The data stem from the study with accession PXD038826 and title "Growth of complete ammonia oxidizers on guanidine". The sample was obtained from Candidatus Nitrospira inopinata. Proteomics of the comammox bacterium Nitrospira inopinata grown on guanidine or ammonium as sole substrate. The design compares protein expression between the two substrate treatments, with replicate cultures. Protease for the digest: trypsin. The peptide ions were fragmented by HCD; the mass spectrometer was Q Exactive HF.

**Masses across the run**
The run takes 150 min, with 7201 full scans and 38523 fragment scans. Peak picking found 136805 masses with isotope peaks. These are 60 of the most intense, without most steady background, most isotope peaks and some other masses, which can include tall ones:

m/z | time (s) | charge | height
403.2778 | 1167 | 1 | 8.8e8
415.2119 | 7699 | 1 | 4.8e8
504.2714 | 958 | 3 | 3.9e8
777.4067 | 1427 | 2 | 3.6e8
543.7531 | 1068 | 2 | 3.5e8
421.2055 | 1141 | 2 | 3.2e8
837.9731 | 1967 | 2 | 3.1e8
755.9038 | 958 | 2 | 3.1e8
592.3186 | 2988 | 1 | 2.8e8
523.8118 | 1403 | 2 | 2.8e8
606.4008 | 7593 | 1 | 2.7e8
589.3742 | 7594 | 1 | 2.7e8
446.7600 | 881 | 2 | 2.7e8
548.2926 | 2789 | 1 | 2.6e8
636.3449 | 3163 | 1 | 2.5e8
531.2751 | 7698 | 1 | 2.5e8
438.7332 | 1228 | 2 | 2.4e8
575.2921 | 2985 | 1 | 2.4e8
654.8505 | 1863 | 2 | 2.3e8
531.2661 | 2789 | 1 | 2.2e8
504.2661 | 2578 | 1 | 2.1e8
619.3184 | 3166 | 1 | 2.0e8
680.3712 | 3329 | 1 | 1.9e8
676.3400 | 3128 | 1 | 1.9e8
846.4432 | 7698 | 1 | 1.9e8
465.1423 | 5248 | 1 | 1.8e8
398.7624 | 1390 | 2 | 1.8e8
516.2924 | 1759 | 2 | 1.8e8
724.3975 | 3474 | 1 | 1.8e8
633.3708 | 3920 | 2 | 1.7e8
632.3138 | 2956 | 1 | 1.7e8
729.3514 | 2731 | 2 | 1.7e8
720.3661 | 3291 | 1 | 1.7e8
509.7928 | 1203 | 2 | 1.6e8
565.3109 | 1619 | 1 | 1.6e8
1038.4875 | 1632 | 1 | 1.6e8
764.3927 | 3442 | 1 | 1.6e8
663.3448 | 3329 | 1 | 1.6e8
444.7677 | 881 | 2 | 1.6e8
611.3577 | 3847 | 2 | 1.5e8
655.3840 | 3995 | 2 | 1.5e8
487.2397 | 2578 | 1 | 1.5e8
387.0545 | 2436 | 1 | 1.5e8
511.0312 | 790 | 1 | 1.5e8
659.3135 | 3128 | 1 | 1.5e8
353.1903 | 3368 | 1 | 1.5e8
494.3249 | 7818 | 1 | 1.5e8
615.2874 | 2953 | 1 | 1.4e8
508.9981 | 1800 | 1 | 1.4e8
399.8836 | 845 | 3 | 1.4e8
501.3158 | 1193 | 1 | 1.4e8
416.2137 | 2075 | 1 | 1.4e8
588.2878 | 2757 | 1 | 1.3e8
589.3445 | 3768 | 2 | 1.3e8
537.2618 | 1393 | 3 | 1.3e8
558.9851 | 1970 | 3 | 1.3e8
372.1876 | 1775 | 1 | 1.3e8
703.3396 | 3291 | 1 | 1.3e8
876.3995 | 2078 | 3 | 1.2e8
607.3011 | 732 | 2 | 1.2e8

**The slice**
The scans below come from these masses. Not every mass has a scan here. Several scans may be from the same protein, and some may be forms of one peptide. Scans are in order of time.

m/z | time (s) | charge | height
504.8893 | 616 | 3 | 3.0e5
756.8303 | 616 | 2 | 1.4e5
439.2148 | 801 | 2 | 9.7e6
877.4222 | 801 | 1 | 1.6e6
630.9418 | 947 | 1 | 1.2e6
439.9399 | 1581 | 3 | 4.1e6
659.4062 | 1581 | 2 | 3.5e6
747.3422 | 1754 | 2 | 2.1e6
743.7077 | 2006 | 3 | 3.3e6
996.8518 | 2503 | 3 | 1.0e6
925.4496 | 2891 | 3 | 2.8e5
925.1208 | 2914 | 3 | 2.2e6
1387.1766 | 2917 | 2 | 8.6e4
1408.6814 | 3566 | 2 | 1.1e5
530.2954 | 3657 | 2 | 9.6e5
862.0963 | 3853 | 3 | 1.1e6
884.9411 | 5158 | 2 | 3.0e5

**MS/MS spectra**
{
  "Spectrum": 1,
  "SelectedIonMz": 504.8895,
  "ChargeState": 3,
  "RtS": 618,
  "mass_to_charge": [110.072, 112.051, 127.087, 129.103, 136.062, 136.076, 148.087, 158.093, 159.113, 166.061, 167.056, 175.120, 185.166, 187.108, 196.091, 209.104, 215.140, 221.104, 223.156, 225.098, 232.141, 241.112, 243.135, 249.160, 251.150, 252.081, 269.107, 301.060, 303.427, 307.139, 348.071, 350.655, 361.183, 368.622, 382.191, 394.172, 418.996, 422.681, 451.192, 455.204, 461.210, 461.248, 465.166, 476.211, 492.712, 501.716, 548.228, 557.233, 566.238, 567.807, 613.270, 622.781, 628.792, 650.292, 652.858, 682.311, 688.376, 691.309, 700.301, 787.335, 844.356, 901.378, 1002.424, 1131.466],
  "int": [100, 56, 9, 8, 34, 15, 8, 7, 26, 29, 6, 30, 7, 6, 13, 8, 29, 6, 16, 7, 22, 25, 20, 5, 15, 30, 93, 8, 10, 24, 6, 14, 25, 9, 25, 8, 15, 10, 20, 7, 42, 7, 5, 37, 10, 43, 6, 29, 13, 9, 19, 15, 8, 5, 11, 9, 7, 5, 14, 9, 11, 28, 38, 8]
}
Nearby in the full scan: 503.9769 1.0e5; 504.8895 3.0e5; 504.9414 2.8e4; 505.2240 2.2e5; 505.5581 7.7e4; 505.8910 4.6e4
Best candidate: MHLETGGSSHDEGR (confident)
Identified fragments: 175.120 = y1, 232.141 = y2, 361.183 = y3, 476.211 = y4, 613.270 = y5, 307.139 = y5(2+), 700.301 = y6, 350.655 = y6(2+), 787.335 = y7, 394.172 = y7(2+), 844.356 = y8, 422.681 = y8(2+), 901.378 = y9, 451.192 = y9(2+), 1002.424 = y10, 501.716 = y10(2+), 1131.466 = y11, 566.238 = y11(2+), 622.781 = y12(2+), 691.309 = y13(2+), 461.210 = y13(3+), 269.107 = b2, 382.191 = b3, 158.093 = y1-17, 492.712 = y10-18(2+), 557.233 = y11-18(2+), 682.311 = y13-18(2+), 241.112 = a2, 215.140 = internal-LE-28, 223.156 = internal-HL-28, 225.098 = internal-SH, 243.135 = internal-LE, 251.150 = internal-HL, 110.072 = imm H

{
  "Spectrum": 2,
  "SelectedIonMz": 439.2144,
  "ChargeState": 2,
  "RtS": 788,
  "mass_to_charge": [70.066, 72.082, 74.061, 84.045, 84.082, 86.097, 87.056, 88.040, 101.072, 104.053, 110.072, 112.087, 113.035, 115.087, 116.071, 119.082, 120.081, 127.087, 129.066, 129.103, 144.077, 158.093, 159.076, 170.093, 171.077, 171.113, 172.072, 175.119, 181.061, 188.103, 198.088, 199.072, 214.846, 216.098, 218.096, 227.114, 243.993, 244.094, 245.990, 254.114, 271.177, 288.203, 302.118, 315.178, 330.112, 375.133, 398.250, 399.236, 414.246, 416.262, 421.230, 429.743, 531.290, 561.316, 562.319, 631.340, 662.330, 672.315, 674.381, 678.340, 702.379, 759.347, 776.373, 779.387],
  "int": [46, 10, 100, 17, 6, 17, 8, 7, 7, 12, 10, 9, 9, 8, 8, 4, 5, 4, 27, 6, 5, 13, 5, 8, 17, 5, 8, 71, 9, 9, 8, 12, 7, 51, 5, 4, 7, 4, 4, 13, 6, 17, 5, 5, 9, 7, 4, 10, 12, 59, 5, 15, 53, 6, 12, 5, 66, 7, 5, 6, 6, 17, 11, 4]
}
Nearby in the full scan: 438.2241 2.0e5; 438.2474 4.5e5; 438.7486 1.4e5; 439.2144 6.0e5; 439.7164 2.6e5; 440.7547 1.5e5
Best candidate: TNMDQIR (confident)
Identified fragments: 175.119 = y1, 288.203 = y2, 416.262 = y3, 531.290 = y4, 662.330 = y5, 776.373 = y6, 216.098 = b2, 158.093 = y1-17, 271.177 = y2-17, 398.250 = y3-18, 399.236 = y3-17, 759.347 = y6-17, 198.088 = b2-18, 199.072 = b2-17, 330.112 = b3-17, 74.061 = a1, 188.103 = a2, 244.094 = internal-DQ, 375.133 = internal-MDQ, 84.045 = imm Q-17, 86.097 = imm L/I, 87.056 = imm N, 88.040 = imm D, 101.072 = imm Q, 104.053 = imm M, 112.087 = imm R-17

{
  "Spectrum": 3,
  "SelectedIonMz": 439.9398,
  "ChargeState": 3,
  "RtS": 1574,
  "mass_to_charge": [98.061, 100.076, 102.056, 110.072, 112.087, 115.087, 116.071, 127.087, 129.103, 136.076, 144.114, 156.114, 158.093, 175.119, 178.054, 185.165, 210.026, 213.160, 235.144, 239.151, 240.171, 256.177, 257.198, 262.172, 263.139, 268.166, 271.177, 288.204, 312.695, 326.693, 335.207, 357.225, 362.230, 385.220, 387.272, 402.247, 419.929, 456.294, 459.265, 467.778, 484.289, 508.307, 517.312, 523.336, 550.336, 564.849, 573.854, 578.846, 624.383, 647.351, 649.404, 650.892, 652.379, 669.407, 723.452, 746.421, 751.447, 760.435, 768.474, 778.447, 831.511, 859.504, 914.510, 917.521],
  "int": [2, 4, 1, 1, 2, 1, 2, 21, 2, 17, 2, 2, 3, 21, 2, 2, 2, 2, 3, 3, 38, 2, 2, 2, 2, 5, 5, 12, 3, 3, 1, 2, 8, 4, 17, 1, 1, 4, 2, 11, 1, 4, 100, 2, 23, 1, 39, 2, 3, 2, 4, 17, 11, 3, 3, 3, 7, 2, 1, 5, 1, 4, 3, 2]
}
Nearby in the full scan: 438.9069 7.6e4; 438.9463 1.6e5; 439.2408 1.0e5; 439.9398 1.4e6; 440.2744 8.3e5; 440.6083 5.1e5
Best candidate: [+43.0058]-KIVREVYVLR (leaning) / K[+43.0058]IVREVYVLR (doubtful)
Same sequence; the site is what is uncertain.
Identified fragments under the best match: 175.119 = y1, 288.204 = y2, 387.272 = y3, 550.336 = y4, 649.404 = y5, 778.447 = y6, 467.778 = y7(2+), 517.312 = y8(2+), 573.854 = y9(2+), 669.407 = b5, 335.207 = b5(2+), 768.474 = b6, 158.093 = y1-17, 271.177 = y2-17, 760.435 = y6-18, 917.521 = y7-17, 459.265 = y7-17(2+), 508.307 = y8-18(2+), 564.849 = y9-18(2+), 268.166 = b2-17, 523.336 = b4-17, 262.172 = b4-17(2+), 652.379 = b5-17, 326.693 = b5-17(2+), 751.447 = b6-17, 914.510 = b7-17, 144.114 = a1, 257.198 = a2, 185.165 = internal-IV-28, 213.160 = internal-IV, 235.144 = internal-VY-28, 256.177 = internal-VR, 263.139 = internal-VY, 385.220 = internal-VRE, 484.289 = internal-VREV, 102.056 = imm E, 112.087 = imm R-17, 136.076 = imm Y

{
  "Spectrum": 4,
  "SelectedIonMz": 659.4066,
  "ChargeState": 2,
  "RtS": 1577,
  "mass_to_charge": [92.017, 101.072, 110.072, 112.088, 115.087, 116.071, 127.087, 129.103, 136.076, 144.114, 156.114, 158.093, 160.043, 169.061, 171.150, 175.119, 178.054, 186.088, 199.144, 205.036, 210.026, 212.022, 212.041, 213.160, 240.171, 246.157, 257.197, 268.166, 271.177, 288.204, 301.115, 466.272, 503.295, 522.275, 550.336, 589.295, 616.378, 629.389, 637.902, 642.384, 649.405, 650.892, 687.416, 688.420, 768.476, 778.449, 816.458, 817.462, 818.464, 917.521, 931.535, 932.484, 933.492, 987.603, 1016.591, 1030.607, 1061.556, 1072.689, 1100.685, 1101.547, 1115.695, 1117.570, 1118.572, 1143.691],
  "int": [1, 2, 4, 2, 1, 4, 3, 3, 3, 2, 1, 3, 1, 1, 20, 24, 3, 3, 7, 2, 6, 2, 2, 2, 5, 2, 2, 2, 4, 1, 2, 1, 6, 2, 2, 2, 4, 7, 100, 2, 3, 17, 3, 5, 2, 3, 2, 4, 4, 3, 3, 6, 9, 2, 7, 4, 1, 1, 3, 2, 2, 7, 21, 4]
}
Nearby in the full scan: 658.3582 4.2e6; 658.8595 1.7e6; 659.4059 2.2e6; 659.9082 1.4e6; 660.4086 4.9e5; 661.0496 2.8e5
Best candidate: K[+43.0058]IVREVYVLR (leaning) / [+43.0058]-KIVREVYVLR (doubtful)
Same sequence; the site is what is uncertain.
Identified fragments under the best match: 175.119 = y1, 288.204 = y2, 550.336 = y4, 649.405 = y5, 778.449 = y6, 768.476 = b6, 931.535 = b7, 466.272 = b7(2+), 1030.607 = b8, 1143.691 = b9, 158.093 = y1-17, 271.177 = y2-17, 917.521 = y7-17, 1016.591 = y8-17, 268.166 = b2-17, 144.114 = a1, 257.197 = a2, 1115.695 = a9, 650.892 = parent-17(2+), 112.088 = imm R-17, 136.076 = imm Y

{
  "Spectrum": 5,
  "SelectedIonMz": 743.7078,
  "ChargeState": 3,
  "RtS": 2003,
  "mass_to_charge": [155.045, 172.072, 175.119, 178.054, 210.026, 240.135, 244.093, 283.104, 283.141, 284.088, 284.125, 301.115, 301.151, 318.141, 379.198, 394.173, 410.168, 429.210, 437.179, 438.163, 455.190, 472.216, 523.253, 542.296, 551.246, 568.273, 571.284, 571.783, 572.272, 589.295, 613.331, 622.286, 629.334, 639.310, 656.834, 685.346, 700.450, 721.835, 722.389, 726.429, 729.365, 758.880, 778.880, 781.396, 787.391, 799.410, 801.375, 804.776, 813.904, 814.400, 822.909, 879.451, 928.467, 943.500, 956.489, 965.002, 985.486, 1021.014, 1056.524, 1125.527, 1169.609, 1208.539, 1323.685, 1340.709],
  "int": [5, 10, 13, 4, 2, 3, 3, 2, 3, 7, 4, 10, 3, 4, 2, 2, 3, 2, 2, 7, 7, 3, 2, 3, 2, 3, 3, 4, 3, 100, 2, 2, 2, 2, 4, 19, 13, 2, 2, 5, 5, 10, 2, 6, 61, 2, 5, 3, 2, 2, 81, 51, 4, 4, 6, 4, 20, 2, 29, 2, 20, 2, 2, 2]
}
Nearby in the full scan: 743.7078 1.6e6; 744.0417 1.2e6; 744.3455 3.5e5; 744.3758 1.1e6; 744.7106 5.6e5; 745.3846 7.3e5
Best candidate: GNEK[+43.0058]LAGFGGLGQRPDPSTER (fairly confident)
Identified fragments: 175.119 = y1, 589.295 = y5, 801.375 = y7, 571.783 = y10(2+), 656.834 = y12(2+), 685.346 = y13(2+), 758.880 = y14(2+), 787.391 = y15(2+), 822.909 = y16(2+), 879.451 = y17(2+), 965.002 = y18(2+), 172.072 = b2, 301.115 = b3, 472.216 = b4, 571.284 = y5-18, 572.272 = y5-17, 1125.527 = y10-17, 778.880 = y15-17(2+), 813.904 = y16-18(2+), 814.400 = y16-17(2+), 956.489 = y18-17(2+), 1021.014 = y19-17(2+), 155.045 = b2-17, 283.104 = b3-18, 284.088 = b3-17, 455.190 = b4-17, 568.273 = b5-17, 639.310 = b6-17, 244.093 = internal-NE, 283.141 = internal-EK[+43.0058]-18, 301.151 = internal-EK[+43.0058]

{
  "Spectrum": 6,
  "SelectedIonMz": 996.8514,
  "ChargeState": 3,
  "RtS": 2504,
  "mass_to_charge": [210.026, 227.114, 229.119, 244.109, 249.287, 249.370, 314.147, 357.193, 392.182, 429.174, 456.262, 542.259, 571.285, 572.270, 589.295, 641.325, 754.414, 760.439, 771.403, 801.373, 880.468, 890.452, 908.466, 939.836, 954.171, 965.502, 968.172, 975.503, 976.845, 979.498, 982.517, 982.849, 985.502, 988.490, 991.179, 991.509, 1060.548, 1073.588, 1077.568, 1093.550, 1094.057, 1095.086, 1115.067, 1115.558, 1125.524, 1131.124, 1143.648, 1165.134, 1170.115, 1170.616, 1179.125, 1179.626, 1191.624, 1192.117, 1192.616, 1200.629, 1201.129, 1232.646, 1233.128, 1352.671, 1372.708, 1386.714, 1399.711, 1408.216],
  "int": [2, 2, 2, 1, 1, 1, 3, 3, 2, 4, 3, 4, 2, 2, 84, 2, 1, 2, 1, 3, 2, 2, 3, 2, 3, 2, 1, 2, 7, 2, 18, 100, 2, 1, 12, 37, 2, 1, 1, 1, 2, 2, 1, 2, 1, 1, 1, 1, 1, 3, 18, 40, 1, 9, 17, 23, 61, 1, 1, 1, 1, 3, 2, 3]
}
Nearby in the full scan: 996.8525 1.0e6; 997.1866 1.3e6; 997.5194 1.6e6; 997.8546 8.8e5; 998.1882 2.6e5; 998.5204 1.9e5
Best candidate: EVYVLRGNEK[+43.0058]LAGFGGLGQRPDPSTER (doubtful)
Identified fragments: 589.295 = y5, 801.373 = y7, 1115.067 = y21(2+), 229.119 = b2, 392.182 = b3, 760.439 = b6, 1060.548 = b9, 1200.629 = b22(2+), 571.285 = y5-18, 572.270 = y5-17, 1125.524 = y10-17, 1352.671 = y13-17, 1191.624 = b22-18(2+), 1192.117 = b22-17(2+), 991.179 = parent-17(3+), 991.509 = parent-17(3+) M+1, 1192.616 = b22-17(2+) M+1, 1201.129 = b22(2+) M+1

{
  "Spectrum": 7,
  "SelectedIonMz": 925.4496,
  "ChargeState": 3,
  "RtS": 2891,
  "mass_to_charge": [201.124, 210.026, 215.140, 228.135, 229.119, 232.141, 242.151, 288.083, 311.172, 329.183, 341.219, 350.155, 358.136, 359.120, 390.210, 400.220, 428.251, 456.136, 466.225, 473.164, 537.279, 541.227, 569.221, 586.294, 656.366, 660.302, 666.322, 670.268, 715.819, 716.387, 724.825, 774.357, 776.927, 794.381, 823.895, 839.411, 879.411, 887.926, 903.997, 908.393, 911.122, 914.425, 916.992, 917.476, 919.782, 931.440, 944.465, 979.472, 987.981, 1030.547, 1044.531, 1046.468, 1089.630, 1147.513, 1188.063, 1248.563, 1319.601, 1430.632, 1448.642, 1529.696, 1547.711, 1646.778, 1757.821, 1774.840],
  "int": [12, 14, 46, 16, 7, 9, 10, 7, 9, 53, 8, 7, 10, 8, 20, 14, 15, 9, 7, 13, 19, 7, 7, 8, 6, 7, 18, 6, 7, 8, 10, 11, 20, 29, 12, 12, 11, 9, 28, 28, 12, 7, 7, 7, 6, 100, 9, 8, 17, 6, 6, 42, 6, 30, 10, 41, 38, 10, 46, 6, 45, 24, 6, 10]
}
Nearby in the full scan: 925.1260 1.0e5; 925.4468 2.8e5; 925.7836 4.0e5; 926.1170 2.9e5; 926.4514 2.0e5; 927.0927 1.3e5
Best candidate: TLNAGDDISLQVVEATTN[+0.9840]HQEFGTGR (confident)
Identified fragments: 232.141 = y2, 390.210 = y4, 537.279 = y5, 666.322 = y6, 794.381 = y7, 931.440 = y8, 466.225 = y8(2+), 1046.468 = y9, 1147.513 = y10, 1248.563 = y11, 1319.601 = y12, 660.302 = y12(2+), 1448.642 = y13, 724.825 = y13(2+), 1547.711 = y14, 774.357 = y14(2+), 1646.778 = y15, 823.895 = y15(2+), 1774.840 = y16, 887.926 = y16(2+), 944.465 = y17(2+), 987.981 = y18(2+), 1044.531 = y19(2+), 1188.063 = y22(2+), 215.140 = b2, 329.183 = b3, 400.220 = b4, 1430.632 = y13-18, 715.819 = y13-18(2+), 1529.696 = y14-18, 1757.821 = y16-17, 879.411 = y16-17(2+), 979.472 = y18-17(2+), 311.172 = b3-18, 670.268 = b7-17, 201.124 = internal-IS, 228.135 = internal-LN, 229.119 = internal-DI, 242.151 = internal-LQ, 288.083 = internal-GDD, 341.219 = internal-LQV, 358.136 = internal-NAGD, 359.120 = internal-AGDD, 428.251 = internal-SLQV

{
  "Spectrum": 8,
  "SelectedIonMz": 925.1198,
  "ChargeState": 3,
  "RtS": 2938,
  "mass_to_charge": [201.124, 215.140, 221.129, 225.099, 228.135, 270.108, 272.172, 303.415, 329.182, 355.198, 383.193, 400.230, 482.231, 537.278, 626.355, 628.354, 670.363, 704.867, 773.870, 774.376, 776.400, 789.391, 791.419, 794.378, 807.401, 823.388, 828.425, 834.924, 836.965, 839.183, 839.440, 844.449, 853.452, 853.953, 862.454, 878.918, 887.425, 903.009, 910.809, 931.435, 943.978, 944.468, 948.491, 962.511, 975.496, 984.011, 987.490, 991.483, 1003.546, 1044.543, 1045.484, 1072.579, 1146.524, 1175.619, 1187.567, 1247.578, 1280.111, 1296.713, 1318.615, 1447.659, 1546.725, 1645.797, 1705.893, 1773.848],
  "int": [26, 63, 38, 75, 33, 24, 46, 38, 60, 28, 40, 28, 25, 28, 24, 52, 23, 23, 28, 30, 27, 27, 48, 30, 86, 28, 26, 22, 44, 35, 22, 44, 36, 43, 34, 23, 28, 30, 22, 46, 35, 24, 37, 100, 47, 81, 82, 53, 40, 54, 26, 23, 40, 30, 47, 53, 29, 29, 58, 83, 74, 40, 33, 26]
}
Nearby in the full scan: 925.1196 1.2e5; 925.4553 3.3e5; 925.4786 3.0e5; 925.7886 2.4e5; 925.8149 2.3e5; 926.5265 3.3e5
Against scan 7, the neutral mass is about 0.99 Da lighter. The peaks in common include that scan's b2, b3, y5, y7 and y8. Shifted by that mass: that scan's y9 to 1045.484, y10 to 1146.524, y11 to 1247.578, y12 to 1318.615, y13 to 1447.659.
Best candidate: TLNAGDDISLQVVEATTNHQEFGTGR (confident)
Identified fragments: 537.278 = y5, 794.378 = y7, 931.435 = y8, 1045.484 = y9, 1146.524 = y10, 1247.578 = y11, 1318.615 = y12, 1447.659 = y13, 1546.725 = y14, 773.870 = y14(2+), 1645.797 = y15, 1773.848 = y16, 943.978 = y17(2+), 987.490 = y18(2+), 1187.567 = y22(2+), 1280.111 = y24(2+), 215.140 = b2, 329.182 = b3, 878.918 = y16-17(2+), 383.193 = b4-17, 774.376 = y14(2+) M+1

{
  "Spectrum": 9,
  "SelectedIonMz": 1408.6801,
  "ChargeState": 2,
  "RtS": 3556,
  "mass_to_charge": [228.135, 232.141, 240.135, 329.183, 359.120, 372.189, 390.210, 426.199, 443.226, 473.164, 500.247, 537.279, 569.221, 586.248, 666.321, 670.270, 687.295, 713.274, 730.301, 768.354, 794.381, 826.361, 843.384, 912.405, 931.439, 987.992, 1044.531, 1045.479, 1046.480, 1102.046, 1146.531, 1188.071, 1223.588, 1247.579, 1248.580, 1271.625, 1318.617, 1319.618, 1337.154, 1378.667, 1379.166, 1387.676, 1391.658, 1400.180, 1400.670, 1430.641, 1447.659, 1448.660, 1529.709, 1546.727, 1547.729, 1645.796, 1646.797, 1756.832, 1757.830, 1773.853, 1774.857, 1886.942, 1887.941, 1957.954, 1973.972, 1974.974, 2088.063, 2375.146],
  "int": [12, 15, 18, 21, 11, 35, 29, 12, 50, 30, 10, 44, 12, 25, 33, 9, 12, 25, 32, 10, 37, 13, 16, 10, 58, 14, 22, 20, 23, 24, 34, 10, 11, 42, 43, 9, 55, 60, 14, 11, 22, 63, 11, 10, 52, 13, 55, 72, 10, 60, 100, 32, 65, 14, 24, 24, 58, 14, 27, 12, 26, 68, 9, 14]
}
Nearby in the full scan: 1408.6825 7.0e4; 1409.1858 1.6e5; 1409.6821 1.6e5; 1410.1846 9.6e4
Relative to scan 8, the neutral mass is about 43.01 Da heavier. The peaks in common include that scan's y9, y10, y11, y12, y13, y14, y15 and y16. Moved by the same mass: that scan's b3 to 372.189.
Best candidate: [+43.0058]-TLNAGDDISLQVVEATTNHQEFGTGR (fairly confident)
Identified fragments: 232.141 = y2, 390.210 = y4, 537.279 = y5, 666.321 = y6, 794.381 = y7, 931.439 = y8, 1045.479 = y9, 1146.531 = y10, 1247.579 = y11, 1318.617 = y12, 1447.659 = y13, 1546.727 = y14, 1645.796 = y15, 1773.853 = y16, 1886.942 = y17, 1973.972 = y18, 372.189 = b3, 443.226 = b4, 500.247 = b5, 730.301 = b7, 843.384 = b8, 1430.641 = y13-17, 1529.709 = y14-17, 1756.832 = y16-17, 240.135 = b2-18, 426.199 = b4-17, 713.274 = b7-17, 826.361 = b8-17, 912.405 = b9-18, 228.135 = internal-LN, 329.183 = internal-SLQ, 359.120 = internal-AGDD, 1046.480 = y9 M+1, 1248.580 = y11 M+1, 1319.618 = y12 M+1, 1448.660 = y13 M+1, 1547.729 = y14 M+1, 1757.830 = y16-17 M+1, 1887.941 = y17 M+1

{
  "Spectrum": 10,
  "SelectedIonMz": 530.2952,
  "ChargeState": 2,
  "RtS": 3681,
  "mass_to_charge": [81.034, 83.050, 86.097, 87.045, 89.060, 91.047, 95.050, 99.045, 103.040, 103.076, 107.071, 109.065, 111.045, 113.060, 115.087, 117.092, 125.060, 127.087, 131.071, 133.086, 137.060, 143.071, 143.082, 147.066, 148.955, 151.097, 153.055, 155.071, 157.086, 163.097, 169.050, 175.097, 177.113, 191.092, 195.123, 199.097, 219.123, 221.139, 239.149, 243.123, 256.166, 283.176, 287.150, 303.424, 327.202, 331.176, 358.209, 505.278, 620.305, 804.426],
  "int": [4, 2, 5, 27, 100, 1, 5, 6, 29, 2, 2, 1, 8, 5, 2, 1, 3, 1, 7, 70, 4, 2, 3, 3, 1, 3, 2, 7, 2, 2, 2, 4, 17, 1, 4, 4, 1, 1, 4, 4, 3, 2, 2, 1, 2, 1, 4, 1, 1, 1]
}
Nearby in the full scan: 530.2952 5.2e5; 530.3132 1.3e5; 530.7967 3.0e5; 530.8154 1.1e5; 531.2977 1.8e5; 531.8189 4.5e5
Best candidate: [+43.0058]-VLAIDFPGGK (tentative)
Identified fragments: 358.209 = y4, 505.278 = y5, 620.305 = y6, 804.426 = y8, 143.082 = b1, 256.166 = b2, 327.202 = b3, 115.087 = a1, 86.097 = imm L/I

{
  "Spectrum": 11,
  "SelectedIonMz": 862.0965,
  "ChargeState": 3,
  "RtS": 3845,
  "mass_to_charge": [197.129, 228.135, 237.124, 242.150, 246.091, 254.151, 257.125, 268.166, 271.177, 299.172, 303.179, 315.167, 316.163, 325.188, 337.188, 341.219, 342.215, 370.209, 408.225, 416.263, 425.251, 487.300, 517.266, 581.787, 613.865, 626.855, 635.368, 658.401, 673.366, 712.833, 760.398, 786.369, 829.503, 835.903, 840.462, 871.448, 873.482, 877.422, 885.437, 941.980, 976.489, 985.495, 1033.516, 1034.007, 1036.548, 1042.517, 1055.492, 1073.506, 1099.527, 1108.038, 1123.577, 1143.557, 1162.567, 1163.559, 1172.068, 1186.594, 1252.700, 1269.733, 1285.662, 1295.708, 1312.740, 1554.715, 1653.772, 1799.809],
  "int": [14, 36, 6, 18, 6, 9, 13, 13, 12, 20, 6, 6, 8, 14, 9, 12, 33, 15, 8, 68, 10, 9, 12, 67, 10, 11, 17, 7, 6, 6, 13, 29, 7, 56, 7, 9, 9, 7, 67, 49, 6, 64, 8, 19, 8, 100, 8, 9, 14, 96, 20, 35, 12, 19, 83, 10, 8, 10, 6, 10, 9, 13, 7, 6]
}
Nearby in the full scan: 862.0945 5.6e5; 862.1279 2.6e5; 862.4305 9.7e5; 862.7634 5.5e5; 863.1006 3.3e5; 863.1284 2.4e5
Best candidate: AGLGAMNSLVVFFDERTNMDQIR (confident)
Identified fragments: 416.263 = y3, 877.422 = y7, 1033.516 = y8, 517.266 = y8(2+), 1162.567 = y9, 581.787 = y9(2+), 712.833 = y11(2+), 786.369 = y12(2+), 835.903 = y13(2+), 885.437 = y14(2+), 941.980 = y15(2+), 985.495 = y16(2+), 1042.517 = y17(2+), 1108.038 = y18(2+), 1143.557 = y19(2+), 1172.068 = y20(2+), 242.150 = b3, 299.172 = b4, 370.209 = b5, 271.177 = y2-17, 1554.715 = y12-17, 1653.772 = y13-17, 976.489 = y16-18(2+), 1034.007 = y17-17(2+), 1099.527 = y18-17(2+), 1163.559 = y20-17(2+), 342.215 = a5, 228.135 = internal-GLG, 246.091 = internal-MN, 315.167 = internal-NSL

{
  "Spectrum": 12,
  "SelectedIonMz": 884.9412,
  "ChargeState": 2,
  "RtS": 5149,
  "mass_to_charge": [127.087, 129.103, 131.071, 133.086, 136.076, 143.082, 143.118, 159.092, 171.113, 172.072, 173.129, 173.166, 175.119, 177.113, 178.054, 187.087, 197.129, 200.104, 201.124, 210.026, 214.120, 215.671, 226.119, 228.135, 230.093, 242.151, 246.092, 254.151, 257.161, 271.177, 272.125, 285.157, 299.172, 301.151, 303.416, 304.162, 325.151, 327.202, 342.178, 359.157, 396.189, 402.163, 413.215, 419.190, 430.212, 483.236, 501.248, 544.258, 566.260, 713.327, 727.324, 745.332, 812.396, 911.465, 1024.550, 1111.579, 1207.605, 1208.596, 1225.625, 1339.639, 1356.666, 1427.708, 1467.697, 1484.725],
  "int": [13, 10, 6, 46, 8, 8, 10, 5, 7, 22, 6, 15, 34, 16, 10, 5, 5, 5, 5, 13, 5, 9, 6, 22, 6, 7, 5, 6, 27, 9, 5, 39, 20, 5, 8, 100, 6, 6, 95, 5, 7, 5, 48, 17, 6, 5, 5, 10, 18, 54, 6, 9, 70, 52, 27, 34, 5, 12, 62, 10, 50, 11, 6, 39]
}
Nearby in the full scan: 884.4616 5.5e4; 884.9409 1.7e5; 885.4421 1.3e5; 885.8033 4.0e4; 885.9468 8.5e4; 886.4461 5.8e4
Best candidate: [+43.0058]-AGLGAMNSLVVFFDER (fairly confident)
Identified fragments: 175.119 = y1, 304.162 = y2, 419.190 = y3, 566.260 = y4, 713.327 = y5, 812.396 = y6, 911.465 = y7, 1024.550 = y8, 1111.579 = y9, 1225.625 = y10, 1356.666 = y11, 1427.708 = y12, 1484.725 = y13, 172.072 = b2, 285.157 = b3, 342.178 = b4, 413.215 = b5, 544.258 = b6, 745.332 = b8, 402.163 = y3-17, 1207.605 = y10-18, 1208.596 = y10-17, 1339.639 = y11-17, 1467.697 = y13-17, 727.324 = b8-18, 257.161 = a3, 143.118 = internal-GL-28, 171.113 = internal-GL, 173.129 = internal-SL-28, 201.124 = internal-SL, 228.135 = internal-GLG, 242.151 = internal-LGA, 246.092 = internal-MN, 299.172 = internal-GLGA

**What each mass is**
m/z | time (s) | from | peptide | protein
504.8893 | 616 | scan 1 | MHLETGGSSHDEGR | Uncharacterized protein (A0A0S4KTS7)
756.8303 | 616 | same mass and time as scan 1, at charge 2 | MHLETGGSSHDEGR | Uncharacterized protein (A0A0S4KTS7)
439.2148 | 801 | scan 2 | TNMDQIR | Uncharacterized protein (A0A0S4KTS7)
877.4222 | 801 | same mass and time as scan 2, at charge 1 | TNMDQIR | Uncharacterized protein (A0A0S4KTS7)
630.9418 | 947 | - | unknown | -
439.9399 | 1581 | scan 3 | [+43.0058]-KIVREVYVLR (site uncertain) | Uncharacterized protein (A0A0S4KTS7)
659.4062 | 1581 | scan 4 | K[+43.0058]IVREVYVLR (uncertain) | Uncharacterized protein (A0A0S4KTS7), if the peptide is right
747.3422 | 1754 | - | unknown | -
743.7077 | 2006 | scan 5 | GNEK[+43.0058]LAGFGGLGQRPDPSTER | Uncharacterized protein (A0A0S4KTS7)
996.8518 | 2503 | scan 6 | EVYVLRGNEK[+43.0058]LAGFGGLGQRPDPSTER (only a guess) | Uncharacterized protein (A0A0S4KTS7), if the peptide is right
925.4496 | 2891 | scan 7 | TLNAGDDISLQVVEATTN[+0.9840]HQEFGTGR | Uncharacterized protein (A0A0S4KTS7)
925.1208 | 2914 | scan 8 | TLNAGDDISLQVVEATTNHQEFGTGR | Uncharacterized protein (A0A0S4KTS7)
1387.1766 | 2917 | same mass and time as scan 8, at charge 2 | TLNAGDDISLQVVEATTNHQEFGTGR | Uncharacterized protein (A0A0S4KTS7)
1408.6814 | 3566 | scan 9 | [+43.0058]-TLNAGDDISLQVVEATTNHQEFGTGR | Uncharacterized protein (A0A0S4KTS7)
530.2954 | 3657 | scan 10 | [+43.0058]-VLAIDFPGGK (only a guess) | Uncharacterized protein (A0A0S4KTS7), if the peptide is right
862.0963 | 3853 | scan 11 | AGLGAMNSLVVFFDERTNMDQIR | Uncharacterized protein (A0A0S4KTS7)
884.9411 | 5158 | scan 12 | [+43.0058]-AGLGAMNSLVVFFDER | Uncharacterized protein (A0A0S4KTS7)

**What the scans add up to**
- Scans 1, 2, 3, 5, 7, 8, 9, 11 and 12: 7 peptides of Uncharacterized protein (NITINOP_2473, A0A0S4KTS7, Candidatus Nitrospira). These scans cover residues 83-176 of its 249 residues. Scans 4, 6 and 10 may belong here too.